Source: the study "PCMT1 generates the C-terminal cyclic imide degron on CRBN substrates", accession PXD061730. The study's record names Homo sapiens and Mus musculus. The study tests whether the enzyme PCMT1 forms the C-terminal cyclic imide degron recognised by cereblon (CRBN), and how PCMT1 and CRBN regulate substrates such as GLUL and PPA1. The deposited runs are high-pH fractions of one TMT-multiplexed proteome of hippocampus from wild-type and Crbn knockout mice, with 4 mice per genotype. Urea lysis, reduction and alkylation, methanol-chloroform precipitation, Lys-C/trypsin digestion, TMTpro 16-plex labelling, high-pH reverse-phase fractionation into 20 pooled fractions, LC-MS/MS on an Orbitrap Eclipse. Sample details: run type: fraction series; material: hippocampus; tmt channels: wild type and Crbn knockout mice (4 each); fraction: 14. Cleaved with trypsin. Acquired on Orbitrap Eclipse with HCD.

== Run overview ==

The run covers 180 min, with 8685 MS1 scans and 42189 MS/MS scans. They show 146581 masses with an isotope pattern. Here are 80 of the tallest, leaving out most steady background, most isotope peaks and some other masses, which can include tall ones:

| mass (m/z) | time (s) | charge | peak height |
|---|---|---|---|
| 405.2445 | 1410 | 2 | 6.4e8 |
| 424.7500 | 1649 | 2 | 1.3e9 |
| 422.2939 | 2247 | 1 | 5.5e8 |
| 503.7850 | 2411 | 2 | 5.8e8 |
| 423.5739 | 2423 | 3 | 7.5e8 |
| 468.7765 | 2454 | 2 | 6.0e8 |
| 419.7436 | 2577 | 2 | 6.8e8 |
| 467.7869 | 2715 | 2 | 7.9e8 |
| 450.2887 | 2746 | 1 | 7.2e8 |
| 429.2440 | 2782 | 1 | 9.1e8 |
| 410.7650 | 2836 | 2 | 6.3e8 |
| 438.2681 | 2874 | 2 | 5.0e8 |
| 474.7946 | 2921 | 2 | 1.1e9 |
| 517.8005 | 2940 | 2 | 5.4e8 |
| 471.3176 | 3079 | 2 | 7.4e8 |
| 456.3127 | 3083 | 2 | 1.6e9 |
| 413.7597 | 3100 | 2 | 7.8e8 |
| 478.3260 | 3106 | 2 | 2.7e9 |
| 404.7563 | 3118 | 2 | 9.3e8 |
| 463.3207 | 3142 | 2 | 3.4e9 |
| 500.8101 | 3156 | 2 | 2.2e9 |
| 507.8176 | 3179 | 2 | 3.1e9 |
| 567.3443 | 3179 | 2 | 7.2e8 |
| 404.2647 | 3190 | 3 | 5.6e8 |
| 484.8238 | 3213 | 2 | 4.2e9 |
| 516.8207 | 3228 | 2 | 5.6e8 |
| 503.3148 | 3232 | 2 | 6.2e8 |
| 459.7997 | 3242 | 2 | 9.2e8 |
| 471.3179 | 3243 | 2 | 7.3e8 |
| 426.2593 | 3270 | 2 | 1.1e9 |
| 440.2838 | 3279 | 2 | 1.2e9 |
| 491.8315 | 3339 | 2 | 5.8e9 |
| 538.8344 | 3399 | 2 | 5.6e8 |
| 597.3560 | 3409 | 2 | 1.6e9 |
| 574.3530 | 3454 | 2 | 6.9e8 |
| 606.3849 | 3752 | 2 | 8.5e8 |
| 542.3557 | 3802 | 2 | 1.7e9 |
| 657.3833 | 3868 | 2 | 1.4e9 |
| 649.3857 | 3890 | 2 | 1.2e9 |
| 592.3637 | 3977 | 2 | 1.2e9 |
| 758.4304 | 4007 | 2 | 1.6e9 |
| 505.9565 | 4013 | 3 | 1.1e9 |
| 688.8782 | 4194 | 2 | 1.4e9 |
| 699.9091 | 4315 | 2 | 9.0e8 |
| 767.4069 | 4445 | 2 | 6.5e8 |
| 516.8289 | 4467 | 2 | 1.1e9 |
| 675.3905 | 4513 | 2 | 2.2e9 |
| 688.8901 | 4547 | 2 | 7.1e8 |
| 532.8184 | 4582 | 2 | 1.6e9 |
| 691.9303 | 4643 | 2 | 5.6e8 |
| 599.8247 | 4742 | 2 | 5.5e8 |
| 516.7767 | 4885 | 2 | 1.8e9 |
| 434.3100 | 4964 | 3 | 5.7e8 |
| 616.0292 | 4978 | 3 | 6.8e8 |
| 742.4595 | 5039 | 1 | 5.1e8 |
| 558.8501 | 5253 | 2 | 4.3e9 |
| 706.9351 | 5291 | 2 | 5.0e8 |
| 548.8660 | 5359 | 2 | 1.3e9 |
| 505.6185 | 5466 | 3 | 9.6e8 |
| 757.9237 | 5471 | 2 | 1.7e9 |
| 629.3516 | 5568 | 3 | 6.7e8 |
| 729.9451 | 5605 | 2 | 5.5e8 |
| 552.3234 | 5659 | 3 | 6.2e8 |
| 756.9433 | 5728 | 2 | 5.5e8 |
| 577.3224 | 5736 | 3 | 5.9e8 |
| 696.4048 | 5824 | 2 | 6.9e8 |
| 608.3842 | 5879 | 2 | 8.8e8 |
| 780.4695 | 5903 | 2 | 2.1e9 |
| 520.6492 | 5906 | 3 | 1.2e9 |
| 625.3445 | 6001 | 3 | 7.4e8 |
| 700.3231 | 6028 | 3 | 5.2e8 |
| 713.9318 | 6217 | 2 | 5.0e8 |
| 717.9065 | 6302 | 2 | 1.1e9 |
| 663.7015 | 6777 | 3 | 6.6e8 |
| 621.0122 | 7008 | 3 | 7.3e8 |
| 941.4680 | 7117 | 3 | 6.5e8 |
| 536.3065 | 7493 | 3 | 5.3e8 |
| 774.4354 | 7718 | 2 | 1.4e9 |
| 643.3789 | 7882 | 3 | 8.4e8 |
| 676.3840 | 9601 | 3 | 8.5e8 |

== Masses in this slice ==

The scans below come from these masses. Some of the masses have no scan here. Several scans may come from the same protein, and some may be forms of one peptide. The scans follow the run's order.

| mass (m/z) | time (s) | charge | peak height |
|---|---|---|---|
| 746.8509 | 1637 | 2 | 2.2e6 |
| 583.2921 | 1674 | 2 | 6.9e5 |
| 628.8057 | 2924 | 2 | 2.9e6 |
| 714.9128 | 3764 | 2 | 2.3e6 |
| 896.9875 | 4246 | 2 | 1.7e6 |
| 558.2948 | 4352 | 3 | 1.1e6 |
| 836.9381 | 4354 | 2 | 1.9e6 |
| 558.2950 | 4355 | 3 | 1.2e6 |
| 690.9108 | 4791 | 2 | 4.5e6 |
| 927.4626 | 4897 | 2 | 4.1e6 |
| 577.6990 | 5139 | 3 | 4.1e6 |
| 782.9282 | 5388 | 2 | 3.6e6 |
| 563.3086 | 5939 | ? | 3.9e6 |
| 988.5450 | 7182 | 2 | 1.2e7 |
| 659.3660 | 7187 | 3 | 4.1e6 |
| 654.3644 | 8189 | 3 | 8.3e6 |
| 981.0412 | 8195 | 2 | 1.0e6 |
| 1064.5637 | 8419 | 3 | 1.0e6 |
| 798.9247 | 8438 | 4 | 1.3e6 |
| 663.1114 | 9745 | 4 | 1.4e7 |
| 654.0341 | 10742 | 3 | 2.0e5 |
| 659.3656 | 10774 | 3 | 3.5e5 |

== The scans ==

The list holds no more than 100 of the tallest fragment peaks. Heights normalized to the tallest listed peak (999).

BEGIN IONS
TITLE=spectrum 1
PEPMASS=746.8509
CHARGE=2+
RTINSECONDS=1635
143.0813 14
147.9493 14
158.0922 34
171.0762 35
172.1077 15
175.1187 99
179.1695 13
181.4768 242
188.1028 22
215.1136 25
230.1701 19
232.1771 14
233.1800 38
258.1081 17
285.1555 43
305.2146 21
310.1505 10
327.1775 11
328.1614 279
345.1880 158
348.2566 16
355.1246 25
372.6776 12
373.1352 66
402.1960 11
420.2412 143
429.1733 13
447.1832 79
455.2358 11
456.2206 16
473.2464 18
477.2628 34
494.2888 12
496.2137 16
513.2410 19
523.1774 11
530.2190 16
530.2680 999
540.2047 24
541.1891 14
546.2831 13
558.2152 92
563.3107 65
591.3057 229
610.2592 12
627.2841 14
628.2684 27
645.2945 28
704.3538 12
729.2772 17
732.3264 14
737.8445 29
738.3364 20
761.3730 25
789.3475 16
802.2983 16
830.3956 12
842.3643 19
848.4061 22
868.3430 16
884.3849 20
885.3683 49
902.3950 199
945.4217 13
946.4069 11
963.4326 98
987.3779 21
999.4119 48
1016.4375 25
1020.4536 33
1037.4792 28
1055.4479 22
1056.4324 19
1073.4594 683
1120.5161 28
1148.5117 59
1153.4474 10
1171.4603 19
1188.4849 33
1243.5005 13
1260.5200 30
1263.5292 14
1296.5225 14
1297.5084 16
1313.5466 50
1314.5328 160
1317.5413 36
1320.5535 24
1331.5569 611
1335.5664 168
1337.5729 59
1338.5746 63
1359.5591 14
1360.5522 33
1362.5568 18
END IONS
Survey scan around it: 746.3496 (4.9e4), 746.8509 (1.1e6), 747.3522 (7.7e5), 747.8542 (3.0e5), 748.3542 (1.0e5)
Peak annotations:
y1 +R 175.1187
y3 +P(+15.99)G 345.1880
y4 +Q 473.2464
y5 +G 530.2680
y6 +D 645.2945
y7 +S 732.3264
y8 +G 789.3475
y9 +P(+15.99) 902.3950
y10 +N 1016.4375
y11 +G 1073.4594
b1 +(+304.21)-D 420.2412
b2 +G 477.2628
b3 +N 591.3057
b4 +P(+15.99) 704.3538
b5 +G 761.3730
b6 +S 848.4061
b7 +D 963.4326
b8 +G 1020.4536
b9 +Q 1148.5117
y1-NH3 158.0922
y2-NH3 215.1136
y3-H2O 327.1775
y3-NH3 328.1614
y4-H2O 455.2358
y4-NH3 456.2206
y5-NH3 513.2410
y6-H2O 627.2841
y6-NH3 628.2684
y9-H2O 884.3849
y9-NH3 885.3683
y10-NH3 999.4119
y11-H2O 1055.4479
y11-NH3 1056.4324
b6-H2O 830.3956
b7-H2O 945.4217
b7-NH3 946.4069
a3 563.3107
a9 1120.5161
precursor-H2O²⁺ 737.8445
precursor-NH3²⁺ 738.3364
int P(+15.99)G-CO 143.0813
int P(+15.99)G 171.0762
int P(+15.99)GS 258.1081
int P(+15.99)GSD 373.1352
int P(+15.99)GSDGQ 558.2152
whole tag 305.2146
Best candidate: (+304.21)-DGNP(+15.99)GSDGQP(+15.99)GR
Confidence in the match: 0.75

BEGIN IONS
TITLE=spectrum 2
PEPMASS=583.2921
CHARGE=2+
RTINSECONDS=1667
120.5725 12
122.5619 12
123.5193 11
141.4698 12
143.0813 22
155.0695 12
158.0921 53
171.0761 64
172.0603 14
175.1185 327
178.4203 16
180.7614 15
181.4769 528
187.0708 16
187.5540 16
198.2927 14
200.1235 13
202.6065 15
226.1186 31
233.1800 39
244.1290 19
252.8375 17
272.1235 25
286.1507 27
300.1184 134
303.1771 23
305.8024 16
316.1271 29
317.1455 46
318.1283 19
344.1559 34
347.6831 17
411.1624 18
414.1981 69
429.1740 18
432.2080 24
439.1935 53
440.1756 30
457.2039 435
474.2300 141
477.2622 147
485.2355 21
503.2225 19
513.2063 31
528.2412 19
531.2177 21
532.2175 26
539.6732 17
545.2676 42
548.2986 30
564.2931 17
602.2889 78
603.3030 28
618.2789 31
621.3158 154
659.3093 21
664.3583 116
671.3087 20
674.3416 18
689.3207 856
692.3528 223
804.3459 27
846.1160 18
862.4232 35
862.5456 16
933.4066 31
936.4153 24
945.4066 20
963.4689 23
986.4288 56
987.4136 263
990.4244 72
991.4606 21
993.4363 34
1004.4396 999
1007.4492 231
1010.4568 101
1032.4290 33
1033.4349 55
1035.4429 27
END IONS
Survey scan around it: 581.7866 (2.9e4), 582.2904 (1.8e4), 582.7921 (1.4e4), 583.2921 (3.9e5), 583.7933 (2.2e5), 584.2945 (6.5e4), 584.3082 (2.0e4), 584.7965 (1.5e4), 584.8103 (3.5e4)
Peak annotations:
y1 +R 175.1185
y4 +P(+15.99)GE 474.2300
y5 +A 545.2676
y6 +G 602.2889
y7 +S 689.3207
y8 +D 804.3459
b2 +(+304.21)-GD 477.2622
b3 +S 564.2931
b4 +G 621.3158
b5 +A 692.3528
b7 +P(+15.99)G 862.4232
b8 +E 991.4606
y1-NH3 158.0921
y2-H2O 286.1507
y3-NH3 344.1559
y4-NH3 457.2039
y5-NH3 528.2412
y7-H2O 671.3087
b4-H2O 603.3030
b5-H2O 674.3416
a5 664.3583
a8 963.4689
int P(+15.99)G-CO 143.0813
int P(+15.99)G 171.0761
int GE 187.0708
int P(+15.99)GE 300.1184
Best candidate: (+304.21)-GDSGAP(+15.99)GER
Confidence in the match: 0.75

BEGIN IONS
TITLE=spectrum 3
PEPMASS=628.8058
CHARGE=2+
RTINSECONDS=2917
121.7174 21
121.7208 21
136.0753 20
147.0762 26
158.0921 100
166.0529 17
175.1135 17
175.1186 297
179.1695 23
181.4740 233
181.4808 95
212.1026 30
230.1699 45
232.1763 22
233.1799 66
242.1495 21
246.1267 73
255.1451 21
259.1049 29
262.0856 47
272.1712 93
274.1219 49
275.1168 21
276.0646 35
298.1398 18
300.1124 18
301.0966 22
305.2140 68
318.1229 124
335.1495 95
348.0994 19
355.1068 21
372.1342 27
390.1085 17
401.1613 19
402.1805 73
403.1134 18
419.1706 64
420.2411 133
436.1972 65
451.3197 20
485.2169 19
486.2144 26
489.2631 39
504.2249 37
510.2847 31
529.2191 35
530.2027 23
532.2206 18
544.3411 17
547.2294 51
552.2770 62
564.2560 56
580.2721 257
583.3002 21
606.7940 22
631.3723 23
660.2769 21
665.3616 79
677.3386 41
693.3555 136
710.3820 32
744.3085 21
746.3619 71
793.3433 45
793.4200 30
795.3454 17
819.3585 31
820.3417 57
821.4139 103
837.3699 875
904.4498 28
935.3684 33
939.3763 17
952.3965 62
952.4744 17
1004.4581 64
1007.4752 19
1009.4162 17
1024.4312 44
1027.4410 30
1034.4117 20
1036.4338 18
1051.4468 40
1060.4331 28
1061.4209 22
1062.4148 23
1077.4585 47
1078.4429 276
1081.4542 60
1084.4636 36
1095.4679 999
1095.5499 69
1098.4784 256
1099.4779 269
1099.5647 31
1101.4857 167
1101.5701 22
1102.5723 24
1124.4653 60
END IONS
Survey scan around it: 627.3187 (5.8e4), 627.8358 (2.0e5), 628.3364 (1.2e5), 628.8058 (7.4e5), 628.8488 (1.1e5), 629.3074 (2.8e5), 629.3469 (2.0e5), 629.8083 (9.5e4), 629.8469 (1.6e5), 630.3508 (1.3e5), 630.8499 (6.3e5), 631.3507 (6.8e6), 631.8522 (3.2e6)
Peak annotations:
y1 +R 175.1186
y2 +C(+57.02) 335.1495
y3 +T 436.1972
y4 +Q 564.2560
y5 +L 677.3386
y6 +C(+57.02) 837.3699
b1 +(+304.21)-D 420.2411
b2 +C(+57.02) 580.2721
b3 +L 693.3555
b4 +Q 821.4139
y1-NH3 158.0921
y2-NH3 318.1229
y3-NH3 419.1706
y4-NH3 547.2294
y6-H2O 819.3585
y6-NH3 820.3417
b5-H2O 904.4498
a2 552.2770
a3 665.3616
a4 793.4200
int C(+57.02)LQ 402.1805
whole tag 305.2140
Best candidate: (+304.21)-DC(+57.02)LQTC(+57.02)R
Confidence in the match: 0.99

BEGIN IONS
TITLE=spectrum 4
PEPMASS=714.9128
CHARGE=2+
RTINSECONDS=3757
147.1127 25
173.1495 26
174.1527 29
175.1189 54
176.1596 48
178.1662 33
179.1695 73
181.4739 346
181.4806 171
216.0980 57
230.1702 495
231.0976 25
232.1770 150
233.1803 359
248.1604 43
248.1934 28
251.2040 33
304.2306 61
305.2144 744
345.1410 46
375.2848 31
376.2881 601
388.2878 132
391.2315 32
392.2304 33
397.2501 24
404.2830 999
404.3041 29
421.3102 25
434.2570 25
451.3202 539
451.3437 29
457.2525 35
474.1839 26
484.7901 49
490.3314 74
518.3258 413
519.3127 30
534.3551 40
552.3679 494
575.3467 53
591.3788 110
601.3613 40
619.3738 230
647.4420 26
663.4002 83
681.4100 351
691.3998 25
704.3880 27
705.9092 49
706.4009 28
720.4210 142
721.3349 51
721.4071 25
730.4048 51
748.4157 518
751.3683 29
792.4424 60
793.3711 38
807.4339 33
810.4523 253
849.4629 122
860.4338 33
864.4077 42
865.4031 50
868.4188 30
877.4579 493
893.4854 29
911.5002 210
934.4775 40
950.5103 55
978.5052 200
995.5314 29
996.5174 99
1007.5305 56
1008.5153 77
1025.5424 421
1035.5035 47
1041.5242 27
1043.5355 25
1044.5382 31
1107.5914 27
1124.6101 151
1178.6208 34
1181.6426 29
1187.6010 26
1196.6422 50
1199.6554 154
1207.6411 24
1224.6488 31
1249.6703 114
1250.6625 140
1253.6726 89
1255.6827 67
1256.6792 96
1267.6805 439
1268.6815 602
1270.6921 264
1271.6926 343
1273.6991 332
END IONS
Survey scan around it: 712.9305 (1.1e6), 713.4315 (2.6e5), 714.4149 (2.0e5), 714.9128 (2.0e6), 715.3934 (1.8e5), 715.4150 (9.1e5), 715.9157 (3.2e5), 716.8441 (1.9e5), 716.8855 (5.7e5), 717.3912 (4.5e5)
Peak annotations:
y1 +K(+304.21) 451.3202
y2 +T 552.3679
y3 +E 681.4100
y4 +E 810.4523
y5 +T 911.5002
y6 +N 1025.5424
b1 +(+304.21)-V 404.2830
b2 +N 518.3258
b3 +T 619.3738
b4 +E 748.4157
b5 +E 877.4579
b6 +T 978.5052
y2-H2O 534.3551
y3-H2O 663.4002
y4-H2O 792.4424
y5-H2O 893.4854
y6-H2O 1007.5305
y6-NH3 1008.5153
b3-H2O 601.3613
b4-H2O 730.4048
b5-NH3 860.4338
a1 376.2881
a2 490.3314
a3 591.3788
a4 720.4210
a5 849.4629
a6 950.5103
precursor-H2O²⁺ 705.9092
precursor-NH3²⁺ 706.4009
int NT 216.0980
int TE 231.0976
int NTE 345.1410
int NTEE 474.1839
whole tag 305.2144
Best candidate: (+304.21)-VNTEETK(+304.21)
Confidence in the match: 0.99

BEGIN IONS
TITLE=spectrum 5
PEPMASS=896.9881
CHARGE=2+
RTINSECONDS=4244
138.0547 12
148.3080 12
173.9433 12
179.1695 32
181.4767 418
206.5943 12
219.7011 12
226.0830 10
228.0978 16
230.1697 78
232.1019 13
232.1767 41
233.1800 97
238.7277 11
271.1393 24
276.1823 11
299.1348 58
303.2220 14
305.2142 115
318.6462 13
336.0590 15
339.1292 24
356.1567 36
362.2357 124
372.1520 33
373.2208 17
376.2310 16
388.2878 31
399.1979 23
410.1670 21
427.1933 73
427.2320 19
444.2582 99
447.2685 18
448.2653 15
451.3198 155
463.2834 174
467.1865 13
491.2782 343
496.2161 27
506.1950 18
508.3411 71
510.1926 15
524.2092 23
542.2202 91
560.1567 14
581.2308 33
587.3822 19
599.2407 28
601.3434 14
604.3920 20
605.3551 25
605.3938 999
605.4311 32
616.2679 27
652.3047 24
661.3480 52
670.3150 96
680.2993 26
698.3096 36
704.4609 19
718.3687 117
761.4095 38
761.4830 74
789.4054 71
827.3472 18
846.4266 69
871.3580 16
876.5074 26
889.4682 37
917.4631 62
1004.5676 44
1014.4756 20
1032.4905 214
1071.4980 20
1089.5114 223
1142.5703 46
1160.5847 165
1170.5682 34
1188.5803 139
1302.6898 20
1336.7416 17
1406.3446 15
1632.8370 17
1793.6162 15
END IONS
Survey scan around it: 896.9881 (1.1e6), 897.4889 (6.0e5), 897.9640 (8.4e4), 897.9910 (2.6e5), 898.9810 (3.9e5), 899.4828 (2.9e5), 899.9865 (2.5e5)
Peak annotations:
y1 +K(+304.21) 451.3198
y2 +G 508.3411
y3 +P 605.3938
y4 +V 704.4609
y5 +G 761.4830
y6 +D 876.5074
y8 +GA 1004.5676
y12 1302.6898
b1 +(+304.21)-G 362.2357
b2 +E 491.2782
b4 +P(+15.99)G 661.3480
b5 +G 718.3687
b6 +A 789.4054
b7 +G 846.4266
b8 +A 917.4631
b9 +D 1032.4905
b10 +G 1089.5114
b11 +V 1188.5803
y3-H2O 587.3822
b9-H2O 1014.4756
b10-H2O 1071.4980
b11-H2O 1170.5682
a2 463.2834
a6 761.4095
a8 889.4682
a11 1160.5847
int P(+15.99)GG 228.0978
int P(+15.99)GGA 299.1348
int P(+15.99)GGAG 356.1567
int P(+15.99)GGAGA 427.1933
whole tag 305.2142
Best candidate: (+304.21)-GEP(+15.99)GGAGADGVPGK(+304.21)
Confidence in the match: 0.75

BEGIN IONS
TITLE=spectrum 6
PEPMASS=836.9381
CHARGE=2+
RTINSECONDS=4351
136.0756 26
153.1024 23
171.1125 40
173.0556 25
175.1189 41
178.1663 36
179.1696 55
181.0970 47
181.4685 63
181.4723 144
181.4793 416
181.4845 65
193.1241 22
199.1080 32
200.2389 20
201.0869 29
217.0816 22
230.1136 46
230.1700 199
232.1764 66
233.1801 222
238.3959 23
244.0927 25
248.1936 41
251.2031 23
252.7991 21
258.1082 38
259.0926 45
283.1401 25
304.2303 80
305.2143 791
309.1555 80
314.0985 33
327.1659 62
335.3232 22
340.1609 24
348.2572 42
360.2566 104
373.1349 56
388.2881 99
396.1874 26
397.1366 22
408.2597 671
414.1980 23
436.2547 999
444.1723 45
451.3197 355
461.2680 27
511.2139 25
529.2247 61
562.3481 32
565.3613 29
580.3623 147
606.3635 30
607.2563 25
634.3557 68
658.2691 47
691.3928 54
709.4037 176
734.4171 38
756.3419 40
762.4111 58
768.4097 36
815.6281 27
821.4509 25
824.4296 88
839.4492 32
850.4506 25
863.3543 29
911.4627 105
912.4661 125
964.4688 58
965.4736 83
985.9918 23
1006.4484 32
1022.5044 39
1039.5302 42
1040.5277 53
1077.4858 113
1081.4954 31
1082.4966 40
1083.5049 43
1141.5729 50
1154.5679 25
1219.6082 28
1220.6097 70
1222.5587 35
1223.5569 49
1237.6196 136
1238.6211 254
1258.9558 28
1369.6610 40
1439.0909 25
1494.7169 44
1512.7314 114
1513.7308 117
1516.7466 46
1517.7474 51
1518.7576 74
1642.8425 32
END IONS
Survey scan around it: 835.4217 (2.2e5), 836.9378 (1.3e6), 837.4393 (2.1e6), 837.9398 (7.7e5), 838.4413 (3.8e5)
Peak annotations:
y1 +K(+304.21) 451.3197
y2 +E 580.3623
y3 +E 709.4037
y4 +D 824.4296
y5 +S 911.4627
y6 +Q 1039.5302
y8 +PT 1237.6196
b1 +(+304.21)-M 436.2547
b3 +PT 634.3557
b4 +Q 762.4111
b6 +SD 964.4688
b8 +EE 1222.5587
y2-H2O 562.3481
y3-H2O 691.3928
y6-NH3 1022.5044
y8-H2O 1219.6082
a1 408.2597
a3 606.3635
a4 734.4171
int PTQ-H2O 309.1555
int PTQ 327.1659
int PTQS 414.1980
int PTQSD 529.2247
int PTQSDE 658.2691
whole tag 305.2143
y6 iso1 1040.5277
b8 iso1 1223.5569
Best candidate: (+304.21)-MPTQSDEEK(+304.21)
Confidence in the match: 0.99

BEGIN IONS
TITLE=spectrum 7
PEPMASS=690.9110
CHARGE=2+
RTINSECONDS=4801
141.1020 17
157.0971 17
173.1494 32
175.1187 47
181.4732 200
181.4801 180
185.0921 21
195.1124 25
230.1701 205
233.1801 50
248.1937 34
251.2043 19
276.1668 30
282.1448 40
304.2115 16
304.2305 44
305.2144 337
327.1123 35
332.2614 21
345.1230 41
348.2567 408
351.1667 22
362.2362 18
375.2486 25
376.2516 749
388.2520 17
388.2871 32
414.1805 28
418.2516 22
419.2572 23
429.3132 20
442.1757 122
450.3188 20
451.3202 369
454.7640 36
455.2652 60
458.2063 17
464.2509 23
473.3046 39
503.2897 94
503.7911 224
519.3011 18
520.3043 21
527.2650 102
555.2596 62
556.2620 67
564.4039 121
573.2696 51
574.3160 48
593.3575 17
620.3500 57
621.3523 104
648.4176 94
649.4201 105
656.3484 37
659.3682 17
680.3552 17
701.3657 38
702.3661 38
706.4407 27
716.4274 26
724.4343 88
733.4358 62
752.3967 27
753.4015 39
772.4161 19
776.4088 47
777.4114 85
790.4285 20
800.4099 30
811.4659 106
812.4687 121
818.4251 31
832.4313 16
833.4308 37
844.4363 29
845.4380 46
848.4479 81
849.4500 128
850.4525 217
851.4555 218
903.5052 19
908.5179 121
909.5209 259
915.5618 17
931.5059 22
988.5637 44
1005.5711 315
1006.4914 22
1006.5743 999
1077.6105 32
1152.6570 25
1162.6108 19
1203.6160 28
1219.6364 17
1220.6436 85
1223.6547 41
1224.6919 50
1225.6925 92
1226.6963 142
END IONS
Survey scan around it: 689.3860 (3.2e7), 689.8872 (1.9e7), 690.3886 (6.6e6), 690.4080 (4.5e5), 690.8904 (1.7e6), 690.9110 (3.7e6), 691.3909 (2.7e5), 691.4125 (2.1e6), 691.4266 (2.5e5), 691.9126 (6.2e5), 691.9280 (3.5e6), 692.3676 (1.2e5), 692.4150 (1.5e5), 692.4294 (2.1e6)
Peak annotations:
y1 +K(+304.21) 451.3202
y2 +I 564.4039
y3 +C(+57.02) 724.4343
y4 +S 811.4659
y5 +P 908.5179
y5²⁺ 454.7640
y6 +P 1005.5711
y6²⁺ 503.2897
b1 +(+304.21)-A 376.2516
b2 +P 473.3046
a1 348.2567
int PPS 282.1448
int PSC(+57.02)-H2O 327.1123
int PSC(+57.02) 345.1230
int PPSC(+57.02) 442.1757
int PSC(+57.02)I 458.2063
int PPSC(+57.02)I 555.2596
whole tag 305.2144
Best candidate: (+304.21)-APPSC(+57.02)IK(+304.21)
Confidence in the match: 0.98

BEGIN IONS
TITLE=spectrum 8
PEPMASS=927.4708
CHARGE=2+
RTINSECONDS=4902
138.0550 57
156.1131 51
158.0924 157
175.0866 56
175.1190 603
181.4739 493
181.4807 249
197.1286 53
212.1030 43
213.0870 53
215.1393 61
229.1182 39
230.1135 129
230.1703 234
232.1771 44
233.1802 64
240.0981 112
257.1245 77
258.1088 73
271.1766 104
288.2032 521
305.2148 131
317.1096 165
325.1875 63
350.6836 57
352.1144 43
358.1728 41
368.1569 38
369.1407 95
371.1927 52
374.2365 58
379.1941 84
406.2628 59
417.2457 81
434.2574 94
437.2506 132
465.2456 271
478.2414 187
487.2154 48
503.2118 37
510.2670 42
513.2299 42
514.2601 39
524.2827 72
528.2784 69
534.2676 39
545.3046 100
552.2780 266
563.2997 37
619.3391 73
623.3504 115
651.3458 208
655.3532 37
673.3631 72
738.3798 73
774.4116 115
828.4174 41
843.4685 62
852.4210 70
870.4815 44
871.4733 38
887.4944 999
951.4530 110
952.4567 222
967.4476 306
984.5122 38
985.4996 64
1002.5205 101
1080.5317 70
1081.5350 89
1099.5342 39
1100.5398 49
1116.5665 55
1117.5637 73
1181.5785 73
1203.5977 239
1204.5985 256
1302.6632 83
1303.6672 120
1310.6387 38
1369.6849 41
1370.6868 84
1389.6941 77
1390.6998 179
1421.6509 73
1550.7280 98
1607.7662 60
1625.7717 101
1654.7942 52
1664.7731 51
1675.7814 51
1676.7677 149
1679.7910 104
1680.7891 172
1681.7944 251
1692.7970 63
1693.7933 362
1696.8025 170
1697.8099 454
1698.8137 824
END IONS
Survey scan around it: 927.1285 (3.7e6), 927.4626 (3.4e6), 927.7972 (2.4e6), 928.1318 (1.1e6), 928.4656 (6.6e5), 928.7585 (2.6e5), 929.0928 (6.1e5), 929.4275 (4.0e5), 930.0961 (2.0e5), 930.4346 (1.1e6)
Peak annotations:
y1 +R 175.1190
y2 +I 288.2032
y3 +E 417.2457
y4 +Q 545.3046
y5 +Q 673.3631
y6 +T 774.4116
y7 +L 887.4944
y8 +D 1002.5205
y9 +N 1116.5665
y10 +S 1203.5977
y11 +V 1302.6632
y12 +S 1389.6941
b1 +(+304.21)-C(+57.02) 465.2456
b2 +S 552.2780
b3 +V 651.3458
b4 +S 738.3798
b5 +N 852.4210
b6 +D 967.4476
b7 +L 1080.5317
b8 +T 1181.5785
y1-NH3 158.0924
y2-NH3 271.1766
y4-NH3 528.2784
y5-H2O 655.3532
y6-NH3²⁺ 379.1941
y8-H2O 984.5122
y8-NH3 985.4996
y9-NH3 1099.5342
b2-H2O 534.2676
a1 437.2506
a2 524.2827
a3 623.3504
int LT-H2O 197.1286
int TQ-H2O 212.1030
int LT 215.1393
int DL 229.1182
int TQ 230.1135
int QE-H2O 240.0981
int QQ 257.1245
int QE 258.1088
int SND 317.1096
int TQQ 358.1728
int QEI 371.1927
int TQQE 487.2154
whole tag 305.2148
b7 iso1 1081.5350
y9-NH3 iso1 1100.5398
y9 iso1 1117.5637
y10 iso1 1204.5985
y11 iso1 1303.6672
Best candidate: (+304.21)-C(+57.02)SVSNDLTQQEIR
Confidence in the match: 0.99

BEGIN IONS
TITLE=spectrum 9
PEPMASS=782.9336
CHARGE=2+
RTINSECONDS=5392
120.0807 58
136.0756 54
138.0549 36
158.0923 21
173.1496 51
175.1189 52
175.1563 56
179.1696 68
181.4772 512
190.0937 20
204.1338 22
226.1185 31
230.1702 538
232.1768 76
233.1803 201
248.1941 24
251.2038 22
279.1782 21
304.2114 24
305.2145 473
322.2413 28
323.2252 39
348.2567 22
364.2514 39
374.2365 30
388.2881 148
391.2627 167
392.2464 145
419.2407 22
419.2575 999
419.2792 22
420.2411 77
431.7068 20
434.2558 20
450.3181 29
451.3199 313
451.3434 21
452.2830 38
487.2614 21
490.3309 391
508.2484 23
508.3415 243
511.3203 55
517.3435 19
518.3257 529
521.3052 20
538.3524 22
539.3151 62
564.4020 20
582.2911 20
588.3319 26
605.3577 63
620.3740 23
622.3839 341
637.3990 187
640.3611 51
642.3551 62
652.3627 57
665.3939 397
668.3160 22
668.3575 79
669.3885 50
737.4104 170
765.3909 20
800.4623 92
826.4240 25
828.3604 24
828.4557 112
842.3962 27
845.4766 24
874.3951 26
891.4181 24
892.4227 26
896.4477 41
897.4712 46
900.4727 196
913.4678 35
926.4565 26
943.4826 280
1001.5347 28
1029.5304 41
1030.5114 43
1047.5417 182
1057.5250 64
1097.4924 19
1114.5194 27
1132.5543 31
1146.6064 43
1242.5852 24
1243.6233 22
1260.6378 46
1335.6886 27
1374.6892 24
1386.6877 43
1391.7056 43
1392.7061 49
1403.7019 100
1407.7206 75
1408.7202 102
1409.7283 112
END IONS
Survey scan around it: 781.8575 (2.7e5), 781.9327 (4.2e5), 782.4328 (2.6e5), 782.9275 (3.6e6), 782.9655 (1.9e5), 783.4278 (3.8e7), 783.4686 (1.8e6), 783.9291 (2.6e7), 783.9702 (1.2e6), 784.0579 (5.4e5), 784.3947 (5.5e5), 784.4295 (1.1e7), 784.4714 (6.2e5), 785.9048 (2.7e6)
Peak annotations:
y1 +K(+304.21) 451.3199
y2 +G 508.3415
y3 +N 622.3839
y4 +D 737.4104
y5 +Y 900.4727
y6 +F 1047.5417
y7 +V 1146.6064
b1 +(+304.21)-N 419.2575
b2 +V 518.3257
b3 +F 665.3939
b4 +Y 828.4557
b5 +D 943.4826
b6 +N 1057.5250
y3-NH3 605.3577
y6-H2O 1029.5304
y6-NH3 1030.5114
b5-NH3 926.4565
a1 391.2627
a2 490.3309
a3 637.3990
a4 800.4623
imm. F 120.0807
imm. Y 136.0756
whole tag 305.2145
Best candidate: (+304.21)-NVFYDNGK(+304.21)
Confidence in the match: 0.99

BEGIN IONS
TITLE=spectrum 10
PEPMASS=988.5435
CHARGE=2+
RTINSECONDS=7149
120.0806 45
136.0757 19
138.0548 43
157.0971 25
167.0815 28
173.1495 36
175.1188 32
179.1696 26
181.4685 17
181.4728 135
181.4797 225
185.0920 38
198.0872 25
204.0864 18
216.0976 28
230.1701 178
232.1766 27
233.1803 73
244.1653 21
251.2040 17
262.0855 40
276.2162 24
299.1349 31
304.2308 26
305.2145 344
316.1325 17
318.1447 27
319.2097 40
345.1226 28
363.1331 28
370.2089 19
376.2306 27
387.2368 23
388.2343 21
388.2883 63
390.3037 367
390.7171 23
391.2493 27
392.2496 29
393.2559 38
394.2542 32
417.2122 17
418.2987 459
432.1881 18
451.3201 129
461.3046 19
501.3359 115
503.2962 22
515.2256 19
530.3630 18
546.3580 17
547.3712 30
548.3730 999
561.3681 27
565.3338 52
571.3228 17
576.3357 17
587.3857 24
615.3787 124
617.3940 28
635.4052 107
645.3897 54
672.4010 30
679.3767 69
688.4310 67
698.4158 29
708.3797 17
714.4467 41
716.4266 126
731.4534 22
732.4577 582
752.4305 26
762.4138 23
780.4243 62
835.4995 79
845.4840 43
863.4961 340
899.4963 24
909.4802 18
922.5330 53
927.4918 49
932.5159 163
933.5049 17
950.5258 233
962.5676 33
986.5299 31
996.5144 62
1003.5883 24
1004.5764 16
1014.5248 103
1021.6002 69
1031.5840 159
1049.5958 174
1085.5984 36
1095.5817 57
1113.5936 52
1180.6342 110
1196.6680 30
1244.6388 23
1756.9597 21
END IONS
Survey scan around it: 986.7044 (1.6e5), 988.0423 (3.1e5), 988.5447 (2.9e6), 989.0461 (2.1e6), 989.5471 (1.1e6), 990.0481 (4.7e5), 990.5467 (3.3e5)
Peak annotations:
y1 +K(+304.21) 451.3201
y2 +P 548.3730
y3 +S 635.4052
y4 +P 732.4577
y5 +M 863.4961
y6 +V 962.5676
y7 +S 1049.5958
y8 +F 1196.6680
b1 +(+304.21)-I 418.2987
b2 +M(+15.99) 565.3338
b3 +N 679.3767
b4 +T 780.4243
b5 +F 927.4918
b6 +S 1014.5248
b7 +V 1113.5936
b8 +M 1244.6388
y2-H2O 530.3630
y3-H2O 617.3940
y4-H2O 714.4467
y5-H2O 845.4840
y7-H2O 1031.5840
b2-CH4SO 501.3359
b3-CH4SO 615.3787
b4-CH4SO 716.4266
b4-H2O 762.4138
b5-H2O 909.4802
b6-CH4SO 950.5258
b6-H2O 996.5144
b7-H2O 1095.5817
b8-CH4SO 1180.6342
a1 390.3037
a4 752.4305
a5 899.4963
a6 986.5299
a7 1085.5984
int PS-CO 157.0971
int PS-H2O 167.0815
int PS 185.0920
int NT-H2O 198.0872
int NT 216.0976
int M(+15.99)N 262.0855
int MPS 316.1325
int M(+15.99)NT-H2O 345.1226
int M(+15.99)NT 363.1331
imm. F 120.0806
whole tag 305.2145
Best candidate: (+304.21)-IM(+15.99)NTFSVMPSPK(+304.21)
Confidence in the match: 0.99

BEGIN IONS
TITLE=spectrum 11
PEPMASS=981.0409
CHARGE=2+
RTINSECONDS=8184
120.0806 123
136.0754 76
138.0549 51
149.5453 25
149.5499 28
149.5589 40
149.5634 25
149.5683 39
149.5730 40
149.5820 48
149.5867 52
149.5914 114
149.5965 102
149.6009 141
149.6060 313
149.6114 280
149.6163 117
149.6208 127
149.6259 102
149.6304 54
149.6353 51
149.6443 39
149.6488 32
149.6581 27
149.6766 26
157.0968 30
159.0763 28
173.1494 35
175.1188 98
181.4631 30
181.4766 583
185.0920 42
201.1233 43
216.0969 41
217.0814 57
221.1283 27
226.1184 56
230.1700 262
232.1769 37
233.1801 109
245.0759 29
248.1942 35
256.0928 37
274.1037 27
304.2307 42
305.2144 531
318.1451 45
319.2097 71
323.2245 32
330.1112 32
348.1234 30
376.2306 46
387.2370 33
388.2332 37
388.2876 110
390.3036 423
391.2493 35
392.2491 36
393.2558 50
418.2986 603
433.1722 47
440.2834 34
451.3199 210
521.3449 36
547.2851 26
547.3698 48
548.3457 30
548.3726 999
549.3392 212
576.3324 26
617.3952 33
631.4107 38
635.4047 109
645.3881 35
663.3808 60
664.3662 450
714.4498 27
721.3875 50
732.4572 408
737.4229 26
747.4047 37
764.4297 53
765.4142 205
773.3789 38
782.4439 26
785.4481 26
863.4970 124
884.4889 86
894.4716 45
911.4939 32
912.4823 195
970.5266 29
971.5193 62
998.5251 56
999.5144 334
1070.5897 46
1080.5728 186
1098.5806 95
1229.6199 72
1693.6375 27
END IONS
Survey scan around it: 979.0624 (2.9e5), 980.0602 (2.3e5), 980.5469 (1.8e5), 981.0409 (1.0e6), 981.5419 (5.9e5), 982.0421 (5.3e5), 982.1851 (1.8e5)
Against scan 10, the neutral mass is about 15.01 Da lighter. Shared peaks include scan 10's b1, y1, y2, y3, y4 and y5. Shifted by that mass: scan 10's b3 to 664.3662, b4 to 765.4142, b5 to 912.4823, b6 to 999.5144, b7 to 1098.5806.
Peak annotations:
y1 +K(+304.21) 451.3199
y2 +P 548.3726
y3 +S 635.4047
y4 +P 732.4572
y5 +M 863.4970
b1 +(+304.21)-I 418.2986
b2 +M 549.3392
b3 +N(+0.98) 664.3662
b4 +T 765.4142
b5 +F 912.4823
b6 +S 999.5144
b7 +V 1098.5806
b8 +M 1229.6199
y3-H2O 617.3952
y4-H2O 714.4498
b4-H2O 747.4047
b5-H2O 894.4716
b7-H2O 1080.5728
a1 390.3036
a2 521.3449
a4 737.4229
a5 884.4889
a6 971.5193
a7 1070.5897
int PS-CO 157.0968
int PS 185.0920
int N(+0.98)T 217.0814
int MN(+0.98)T-H2O 330.1112
int MN(+0.98)T 348.1234
imm. F 120.0806
whole tag 305.2144
Best candidate: (+304.21)-IMN(+0.98)TFSVMPSPK(+304.21)
Confidence in the match: 0.99

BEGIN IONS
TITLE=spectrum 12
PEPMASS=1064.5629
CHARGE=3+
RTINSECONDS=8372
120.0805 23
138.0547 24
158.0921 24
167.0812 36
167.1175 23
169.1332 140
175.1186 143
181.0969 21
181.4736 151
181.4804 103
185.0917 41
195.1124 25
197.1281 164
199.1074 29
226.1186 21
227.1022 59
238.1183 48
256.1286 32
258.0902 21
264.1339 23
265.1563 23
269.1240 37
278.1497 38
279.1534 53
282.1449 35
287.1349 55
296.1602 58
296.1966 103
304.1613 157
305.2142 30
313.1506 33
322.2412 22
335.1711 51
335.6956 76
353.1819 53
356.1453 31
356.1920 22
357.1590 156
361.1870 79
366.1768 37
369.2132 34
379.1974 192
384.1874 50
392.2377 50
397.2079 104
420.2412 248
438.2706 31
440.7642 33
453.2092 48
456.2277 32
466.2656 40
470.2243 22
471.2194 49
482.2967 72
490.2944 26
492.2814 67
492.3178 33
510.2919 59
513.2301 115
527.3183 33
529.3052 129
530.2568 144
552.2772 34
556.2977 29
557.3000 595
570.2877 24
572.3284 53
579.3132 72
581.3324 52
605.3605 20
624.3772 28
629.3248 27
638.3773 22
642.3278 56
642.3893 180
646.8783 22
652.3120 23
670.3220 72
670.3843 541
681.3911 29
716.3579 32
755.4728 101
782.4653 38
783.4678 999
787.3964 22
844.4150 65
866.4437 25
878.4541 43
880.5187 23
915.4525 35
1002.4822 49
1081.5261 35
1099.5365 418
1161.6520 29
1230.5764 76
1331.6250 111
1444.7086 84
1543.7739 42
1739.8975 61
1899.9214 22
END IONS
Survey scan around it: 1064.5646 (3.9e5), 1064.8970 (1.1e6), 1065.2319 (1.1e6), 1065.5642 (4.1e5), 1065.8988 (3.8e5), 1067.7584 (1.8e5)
Peak annotations:
y1 +R 175.1186
y2 +E 304.1613
y4 +PE 530.2568
y5 +V 629.3248
y6 +S 716.3579
y7 +A 787.3964
y8 +G 844.4150
y9 +A 915.4525
y10 +S 1002.4822
y11 +P 1099.5365
y12 +M 1230.5764
y13 +T 1331.6250
y14 +L 1444.7086
y15 +V 1543.7739
y17 +PV 1739.8975
y18 +C(+57.02) 1899.9214
b1 +(+304.21)-D 420.2412
b2 +H 557.3000
b2²⁺ 279.1534
b3 +I 670.3843
b3²⁺ 335.6956
b4 +L 783.4678
b4²⁺ 392.2377
b5 +P 880.5187
b5²⁺ 440.7642
b9²⁺ 646.8783
y1-NH3 158.0921
y2-NH3 287.1349
y4-NH3 513.2301
y11-H2O 1081.5261
b8-H2O 1161.6520
b8-H2O²⁺ 581.3324
a2 529.3052
a3 642.3893
a4 755.4728
int PS-H2O 167.0812
int PP-CO 167.1175
int PV-CO 169.1332
int PT-H2O 181.0969
int PS 185.0917
int PP 195.1124
int PV 197.1281
int PT 199.1074
int PE 227.1022
int PSA-H2O 238.1183
int PSA 256.1286
int C(+57.02)P 258.0902
int PPT-H2O 278.1497
int PPT 296.1602
int PVV 296.1966
int PSAG 313.1506
int PEE 356.1453
int C(+57.02)PV 357.1590
int PSAGA 384.1874
int PPTT 397.2079
int C(+57.02)PVV 456.2277
int PSAGAS 471.2194
int PPTTI 510.2919
int PPTTIC(+57.02) 670.3220
whole tag 305.2142
Best candidate: (+304.21)-DHILPPTTIC(+57.02)PVVLTMPSAGASVPEER
Confidence in the match: 0.99

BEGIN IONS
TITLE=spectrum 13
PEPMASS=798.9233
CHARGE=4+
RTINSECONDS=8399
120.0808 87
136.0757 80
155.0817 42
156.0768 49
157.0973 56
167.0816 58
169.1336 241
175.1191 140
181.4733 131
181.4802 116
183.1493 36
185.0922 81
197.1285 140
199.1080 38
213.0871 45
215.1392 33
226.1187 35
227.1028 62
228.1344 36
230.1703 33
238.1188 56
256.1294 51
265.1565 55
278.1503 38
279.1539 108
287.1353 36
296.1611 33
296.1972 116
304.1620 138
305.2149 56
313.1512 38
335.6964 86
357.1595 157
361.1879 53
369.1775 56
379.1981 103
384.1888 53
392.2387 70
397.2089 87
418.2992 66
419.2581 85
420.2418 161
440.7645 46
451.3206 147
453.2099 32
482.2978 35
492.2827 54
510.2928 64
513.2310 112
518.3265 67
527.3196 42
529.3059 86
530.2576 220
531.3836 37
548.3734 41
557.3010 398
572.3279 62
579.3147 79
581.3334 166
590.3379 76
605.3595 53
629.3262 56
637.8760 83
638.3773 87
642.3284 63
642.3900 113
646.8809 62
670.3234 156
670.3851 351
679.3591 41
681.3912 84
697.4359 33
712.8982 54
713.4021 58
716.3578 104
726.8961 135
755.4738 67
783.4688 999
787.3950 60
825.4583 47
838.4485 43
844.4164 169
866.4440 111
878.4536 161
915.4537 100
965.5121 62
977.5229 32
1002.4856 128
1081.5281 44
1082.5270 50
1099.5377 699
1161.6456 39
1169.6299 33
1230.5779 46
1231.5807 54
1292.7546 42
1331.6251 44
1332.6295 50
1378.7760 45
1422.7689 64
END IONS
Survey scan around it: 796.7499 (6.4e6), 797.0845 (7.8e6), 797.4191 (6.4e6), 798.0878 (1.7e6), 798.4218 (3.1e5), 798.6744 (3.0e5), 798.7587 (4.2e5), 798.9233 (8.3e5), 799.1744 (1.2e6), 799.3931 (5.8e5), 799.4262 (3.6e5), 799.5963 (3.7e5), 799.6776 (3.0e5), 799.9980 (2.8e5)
Peak annotations:
y1 +R 175.1191
y2 +E 304.1620
y4 +PE 530.2576
y5 +V 629.3262
y6 +S 716.3578
y7 +A 787.3950
y8 +G 844.4164
y9 +A 915.4537
y10 +S 1002.4856
y11 +P 1099.5377
y12 +M 1230.5779
y13 +T 1331.6251
b1 +(+304.21)-D 420.2418
b2 +H 557.3010
b2²⁺ 279.1539
b3 +I 670.3851
b3²⁺ 335.6964
b4 +L 783.4688
b4²⁺ 392.2387
b5²⁺ +P 440.7645
b8²⁺ +PTT 590.3379
b9 +I 1292.7546
b9²⁺ 646.8809
b10²⁺ +C(+57.02) 726.8961
y2-NH3 287.1353
y4-NH3 513.2310
y11-H2O 1081.5281
b8-H2O²⁺ 581.3334
b9-H2O²⁺ 637.8760
a2 529.3059
a3 642.3900
a4 755.4738
int PS-CO 157.0973
int PS-H2O 167.0816
int PV-CO 169.1336
int PS 185.0922
int PV 197.1285
int PT 199.1080
int TI 215.1392
int PE 227.1028
int PSA-H2O 238.1188
int PSA 256.1294
int PPT-H2O 278.1503
int PPT 296.1611
int PVV 296.1972
int PSAG 313.1512
int C(+57.02)PV 357.1595
int PSAGA 384.1888
int PPTT 397.2089
int PPTTI 510.2928
int PPTTIC(+57.02) 670.3234
whole tag 305.2149
b9-H2O²⁺ iso1 638.3773
y11-H2O iso1 1082.5270
y12 iso1 1231.5807
y13 iso1 1332.6295
Best candidate: (+304.21)-DHILPPTTIC(+57.02)PVVLTMPSAGASVPEER via the M+1 peak
Confidence in the match: 0.99

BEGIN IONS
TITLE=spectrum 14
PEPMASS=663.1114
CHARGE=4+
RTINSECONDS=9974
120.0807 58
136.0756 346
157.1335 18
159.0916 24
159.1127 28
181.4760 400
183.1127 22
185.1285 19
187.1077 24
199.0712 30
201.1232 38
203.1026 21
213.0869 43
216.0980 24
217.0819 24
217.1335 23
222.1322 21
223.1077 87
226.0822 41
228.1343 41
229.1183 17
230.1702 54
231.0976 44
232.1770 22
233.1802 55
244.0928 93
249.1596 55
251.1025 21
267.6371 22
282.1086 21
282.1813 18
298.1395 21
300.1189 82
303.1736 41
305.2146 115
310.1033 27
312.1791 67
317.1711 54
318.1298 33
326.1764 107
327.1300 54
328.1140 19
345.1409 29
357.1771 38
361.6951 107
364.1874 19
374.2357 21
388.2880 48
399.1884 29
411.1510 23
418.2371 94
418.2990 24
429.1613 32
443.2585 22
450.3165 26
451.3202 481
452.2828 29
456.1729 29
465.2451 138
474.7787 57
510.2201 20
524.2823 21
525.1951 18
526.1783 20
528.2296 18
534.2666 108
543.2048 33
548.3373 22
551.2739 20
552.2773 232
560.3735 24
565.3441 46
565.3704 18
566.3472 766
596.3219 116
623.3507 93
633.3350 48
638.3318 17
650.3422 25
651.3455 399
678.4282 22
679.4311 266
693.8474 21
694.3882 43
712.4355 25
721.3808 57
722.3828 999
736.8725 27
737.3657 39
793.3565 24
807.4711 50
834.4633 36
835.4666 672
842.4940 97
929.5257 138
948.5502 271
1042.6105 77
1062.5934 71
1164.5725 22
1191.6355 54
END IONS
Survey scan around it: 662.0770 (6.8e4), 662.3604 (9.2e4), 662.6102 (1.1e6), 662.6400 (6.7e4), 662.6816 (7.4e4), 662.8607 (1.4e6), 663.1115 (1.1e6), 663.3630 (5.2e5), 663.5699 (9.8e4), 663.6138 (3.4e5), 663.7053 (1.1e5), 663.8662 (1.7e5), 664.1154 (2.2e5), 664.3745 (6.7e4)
Peak annotations:
y1 +K(+304.21) 451.3202
y2 +D 566.3472
y3 +L 679.4311
y4 +Y 842.4940
y5 +S 929.5257
y6 +L 1042.6105
b1 +(+304.21)-C(+57.02) 465.2451
b2 +S 552.2773
b3 +V 651.3455
b4 +A 722.3828
b5 +L 835.4666
b6 +L 948.5502
b7 +N 1062.5934
b8 +E 1191.6355
y2-H2O 548.3373
b2-H2O 534.2666
b3-H2O 633.3350
a2 524.2823
a3 623.3507
a4 694.3882
a5 807.4711
int AL-CO 157.1335
int SV-CO 159.1127
int LS-H2O 183.1127
int AL 185.1285
int SV 187.1077
int ES-H2O 199.0712
int LS 201.1232
int ET-CO 203.1026
int ET-H2O 213.0869
int NE-CO 216.0980
int ES 217.0819
int SY-CO 223.1077
int NE-H2O 226.0822
int LN 228.1343
int LD 229.1183
int ET 231.0976
int NE 244.0928
int SY 251.1025
int TES-H2O 300.1189
int TES 318.1298
int NET-H2O 327.1300
int NET 345.1409
int LNE 357.1771
int LSY 364.1874
imm. Y 136.0756
whole tag 305.2146
Best candidate: (+304.21)-C(+57.02)SVALLNETESVLSYLDK(+304.21)
Confidence in the match: 0.99

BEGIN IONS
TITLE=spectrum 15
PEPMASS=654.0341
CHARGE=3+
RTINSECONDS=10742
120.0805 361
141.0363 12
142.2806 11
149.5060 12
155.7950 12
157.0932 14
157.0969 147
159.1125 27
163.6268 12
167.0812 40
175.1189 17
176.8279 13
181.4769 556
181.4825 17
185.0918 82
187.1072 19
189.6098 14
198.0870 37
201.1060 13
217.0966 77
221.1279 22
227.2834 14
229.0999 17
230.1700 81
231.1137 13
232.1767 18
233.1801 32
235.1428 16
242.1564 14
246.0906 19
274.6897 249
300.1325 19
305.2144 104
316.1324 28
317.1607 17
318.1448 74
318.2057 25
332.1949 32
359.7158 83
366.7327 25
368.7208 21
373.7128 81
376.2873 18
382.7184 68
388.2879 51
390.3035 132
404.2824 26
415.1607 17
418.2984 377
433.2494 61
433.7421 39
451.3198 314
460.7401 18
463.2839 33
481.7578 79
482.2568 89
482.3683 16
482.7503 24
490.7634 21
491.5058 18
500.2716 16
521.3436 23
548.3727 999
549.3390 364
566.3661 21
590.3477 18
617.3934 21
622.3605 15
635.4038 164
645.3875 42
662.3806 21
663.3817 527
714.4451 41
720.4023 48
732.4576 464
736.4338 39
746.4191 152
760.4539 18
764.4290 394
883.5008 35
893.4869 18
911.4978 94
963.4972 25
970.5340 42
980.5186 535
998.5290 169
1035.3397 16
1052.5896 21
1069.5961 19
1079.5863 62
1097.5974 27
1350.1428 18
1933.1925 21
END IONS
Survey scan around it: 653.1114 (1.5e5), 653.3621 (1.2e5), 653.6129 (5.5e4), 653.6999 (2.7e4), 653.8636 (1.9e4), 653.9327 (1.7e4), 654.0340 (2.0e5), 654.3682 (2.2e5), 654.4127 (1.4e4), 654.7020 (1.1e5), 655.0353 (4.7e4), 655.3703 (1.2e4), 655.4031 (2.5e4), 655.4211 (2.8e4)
Compared with scan 11, the neutral mass is about 0.99 Da lighter. Shared peaks include scan 11's b1, b2, y1, y2, y3 and y4. Shifted by that mass: that scan's b3 to 663.3817, b4 to 764.4290, b5 to 911.4978, b6 to 998.5290, b7 to 1097.5974.
Peak annotations:
y1 +K(+304.21) 451.3198
y2 +P 548.3727
y2²⁺ 274.6897
y3 +S 635.4038
y3²⁺ 318.2057
y4 +P 732.4576
y4²⁺ 366.7327
b1 +(+304.21)-I 418.2984
b2 +M 549.3390
b3 +N 663.3817
b4 +T 764.4290
b5 +F 911.4978
b6 +S 998.5290
b7 +V 1097.5974
y3-H2O 617.3934
y4-H2O 714.4451
b4-H2O 746.4191
b5-H2O 893.4869
b6-H2O 980.5186
b7-H2O 1079.5863
a1 390.3035
a2 521.3436
a4 736.4338
a5 883.5008
a6 970.5340
a7 1069.5961
int PS-CO 157.0969
int SV-CO 159.1125
int PS-H2O 167.0812
int PS 185.0918
int SV 187.1072
int MP-CO 201.1060
int MP 229.0999
int MN 246.0906
int MPS 316.1324
imm. F 120.0805
whole tag 305.2144
Best candidate: (+304.21)-IMNTFSVMPSPK(+304.21)
Confidence in the match: 0.99

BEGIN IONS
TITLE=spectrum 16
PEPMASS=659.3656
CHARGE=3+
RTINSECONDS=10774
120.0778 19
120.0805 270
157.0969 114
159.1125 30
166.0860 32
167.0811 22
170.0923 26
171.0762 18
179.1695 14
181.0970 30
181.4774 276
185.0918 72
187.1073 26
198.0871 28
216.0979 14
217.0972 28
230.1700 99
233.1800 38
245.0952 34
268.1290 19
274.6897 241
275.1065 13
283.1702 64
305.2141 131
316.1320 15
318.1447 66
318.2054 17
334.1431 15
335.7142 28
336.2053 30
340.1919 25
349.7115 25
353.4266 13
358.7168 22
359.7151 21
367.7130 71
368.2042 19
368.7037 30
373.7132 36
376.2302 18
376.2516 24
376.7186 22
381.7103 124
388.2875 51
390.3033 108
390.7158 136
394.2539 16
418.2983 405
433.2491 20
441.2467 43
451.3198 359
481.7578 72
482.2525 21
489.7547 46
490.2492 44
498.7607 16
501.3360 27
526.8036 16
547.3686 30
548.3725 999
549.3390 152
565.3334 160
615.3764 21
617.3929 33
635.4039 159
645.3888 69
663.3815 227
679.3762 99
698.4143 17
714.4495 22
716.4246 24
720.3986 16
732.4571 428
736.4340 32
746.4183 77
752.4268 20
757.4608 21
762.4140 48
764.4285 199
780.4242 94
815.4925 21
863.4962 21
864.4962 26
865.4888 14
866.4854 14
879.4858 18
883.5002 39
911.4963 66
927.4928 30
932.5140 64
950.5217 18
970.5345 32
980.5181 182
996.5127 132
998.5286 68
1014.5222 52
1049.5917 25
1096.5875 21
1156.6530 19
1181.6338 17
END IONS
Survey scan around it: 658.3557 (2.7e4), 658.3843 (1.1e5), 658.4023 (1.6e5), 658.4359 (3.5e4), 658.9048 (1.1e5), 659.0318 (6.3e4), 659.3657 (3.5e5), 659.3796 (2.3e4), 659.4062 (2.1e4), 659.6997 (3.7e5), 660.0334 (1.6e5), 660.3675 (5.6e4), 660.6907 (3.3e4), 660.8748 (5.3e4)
The same neutral mass as scan 10, in a different charge state, but 60 min later. Shared peaks include that scan's b5, b6, y1, y2, y3, y4, y5 and y7.
Peak annotations:
y1 +K(+304.21) 451.3198
y2 +P 548.3725
y2²⁺ 274.6897
y3 +S 635.4039
y3²⁺ 318.2054
y4 +P 732.4571
y5 +M 863.4962
y7 +SV 1049.5917
b1 +(+304.21)-I 418.2983
b2 +M(+15.99) 565.3334
b3 +N 679.3762
b4 +T 780.4242
b5 +F 927.4928
b6 +S 1014.5222
y3-H2O 617.3929
y4-H2O 714.4495
b2-CH4SO 501.3360
b3-CH4SO 615.3764
b4-CH4SO 716.4246
b4-H2O 762.4140
b6-CH4SO 950.5217
b6-H2O 996.5127
a1 390.3033
a4 752.4268
int PS-CO 157.0969
int SV-CO 159.1125
int PS-H2O 167.0811
int PS 185.0918
int SV 187.1073
int NT-H2O 198.0871
int NT 216.0979
int MPS 316.1320
imm. F 120.0805
whole tag 305.2141
Best candidate: (+304.21)-IM(+15.99)NTFSVMPSPK(+304.21)
Confidence in the match: 0.99

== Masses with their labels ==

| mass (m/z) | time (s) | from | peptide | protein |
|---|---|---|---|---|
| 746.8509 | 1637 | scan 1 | (+304.21)-DGNP(+15.99)GSDGQP(+15.99)GR (uncertain) | Col3a1, if the peptide is right |
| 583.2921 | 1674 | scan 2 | (+304.21)-GDSGAP(+15.99)GER (uncertain) | Col3a1, if the peptide is right |
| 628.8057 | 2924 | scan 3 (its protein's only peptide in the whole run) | (+304.21)-DC(+57.02)LQTC(+57.02)R | Ambp (rests on one peptide) |
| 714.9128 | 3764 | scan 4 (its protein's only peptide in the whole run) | (+304.21)-VNTEETK(+304.21) | Zhx3 (rests on one peptide) |
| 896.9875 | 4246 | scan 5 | (+304.21)-GEP(+15.99)GGAGADGVPGK(+304.21) (uncertain) | Col3a1, if the peptide is right |
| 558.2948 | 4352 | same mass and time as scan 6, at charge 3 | (+304.21)-MPTQSDEEK(+304.21) | Mta3 |
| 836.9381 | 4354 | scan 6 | (+304.21)-MPTQSDEEK(+304.21) | Mta3 |
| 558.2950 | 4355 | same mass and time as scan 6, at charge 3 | (+304.21)-MPTQSDEEK(+304.21) | Mta3 |
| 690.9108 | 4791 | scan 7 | (+304.21)-APPSC(+57.02)IK(+304.21) | Dgkb |
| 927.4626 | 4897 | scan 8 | (+304.21)-C(+57.02)SVSNDLTQQEIR | Ksr1 |
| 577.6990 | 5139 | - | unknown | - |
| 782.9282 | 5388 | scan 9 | (+304.21)-NVFYDNGK(+304.21) | Ksr1 (or a close relative) |
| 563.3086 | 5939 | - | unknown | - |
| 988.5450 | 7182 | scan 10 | (+304.21)-IM(+15.99)NTFSVMPSPK(+304.21) | Tubb2b (or a close relative) |
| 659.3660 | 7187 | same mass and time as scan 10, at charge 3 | (+304.21)-IM(+15.99)NTFSVMPSPK(+304.21) | Tubb2b (or a close relative) |
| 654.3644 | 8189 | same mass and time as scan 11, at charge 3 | (+304.21)-IMN(+0.98)TFSVMPSPK(+304.21) | Tubb2b (or a close relative) |
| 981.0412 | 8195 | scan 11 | (+304.21)-IMN(+0.98)TFSVMPSPK(+304.21) | Tubb2b (or a close relative) |
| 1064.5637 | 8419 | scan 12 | (+304.21)-DHILPPTTIC(+57.02)PVVLTMPSAGASVPEER | Dgkb |
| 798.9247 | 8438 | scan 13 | (+304.21)-DHILPPTTIC(+57.02)PVVLTMPSAGASVPEER via the M+1 peak | Dgkb |
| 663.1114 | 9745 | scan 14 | (+304.21)-C(+57.02)SVALLNETESVLSYLDK(+304.21) | Mta3 |
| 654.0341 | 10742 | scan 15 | (+304.21)-IMNTFSVMPSPK(+304.21) | Tubb2b (or a close relative) |
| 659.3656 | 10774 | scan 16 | (+304.21)-IM(+15.99)NTFSVMPSPK(+304.21) | Tubb2b (or a close relative) |

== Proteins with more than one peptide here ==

- Scans 6 and 14: 2 peptides of Metastasis-associated protein MTA3 (Mta3, Q924K8). These scans cover residues 109-126 and 416-424 of its 591 residues.
- Scans 7, 12 and 13: 2 peptides of Diacylglycerol kinase beta (Dgkb, Q6NS52). These scans cover residues 289-295 and 364-390 of its 802 residues.
- Scans 8 and 9: 2 peptides of Kinase suppressor of Ras 1 (Ksr1, Q61097). These scans cover residues 60-72 and 688-695 of its 873 residues. 1 of the peptides could also come from a close relative.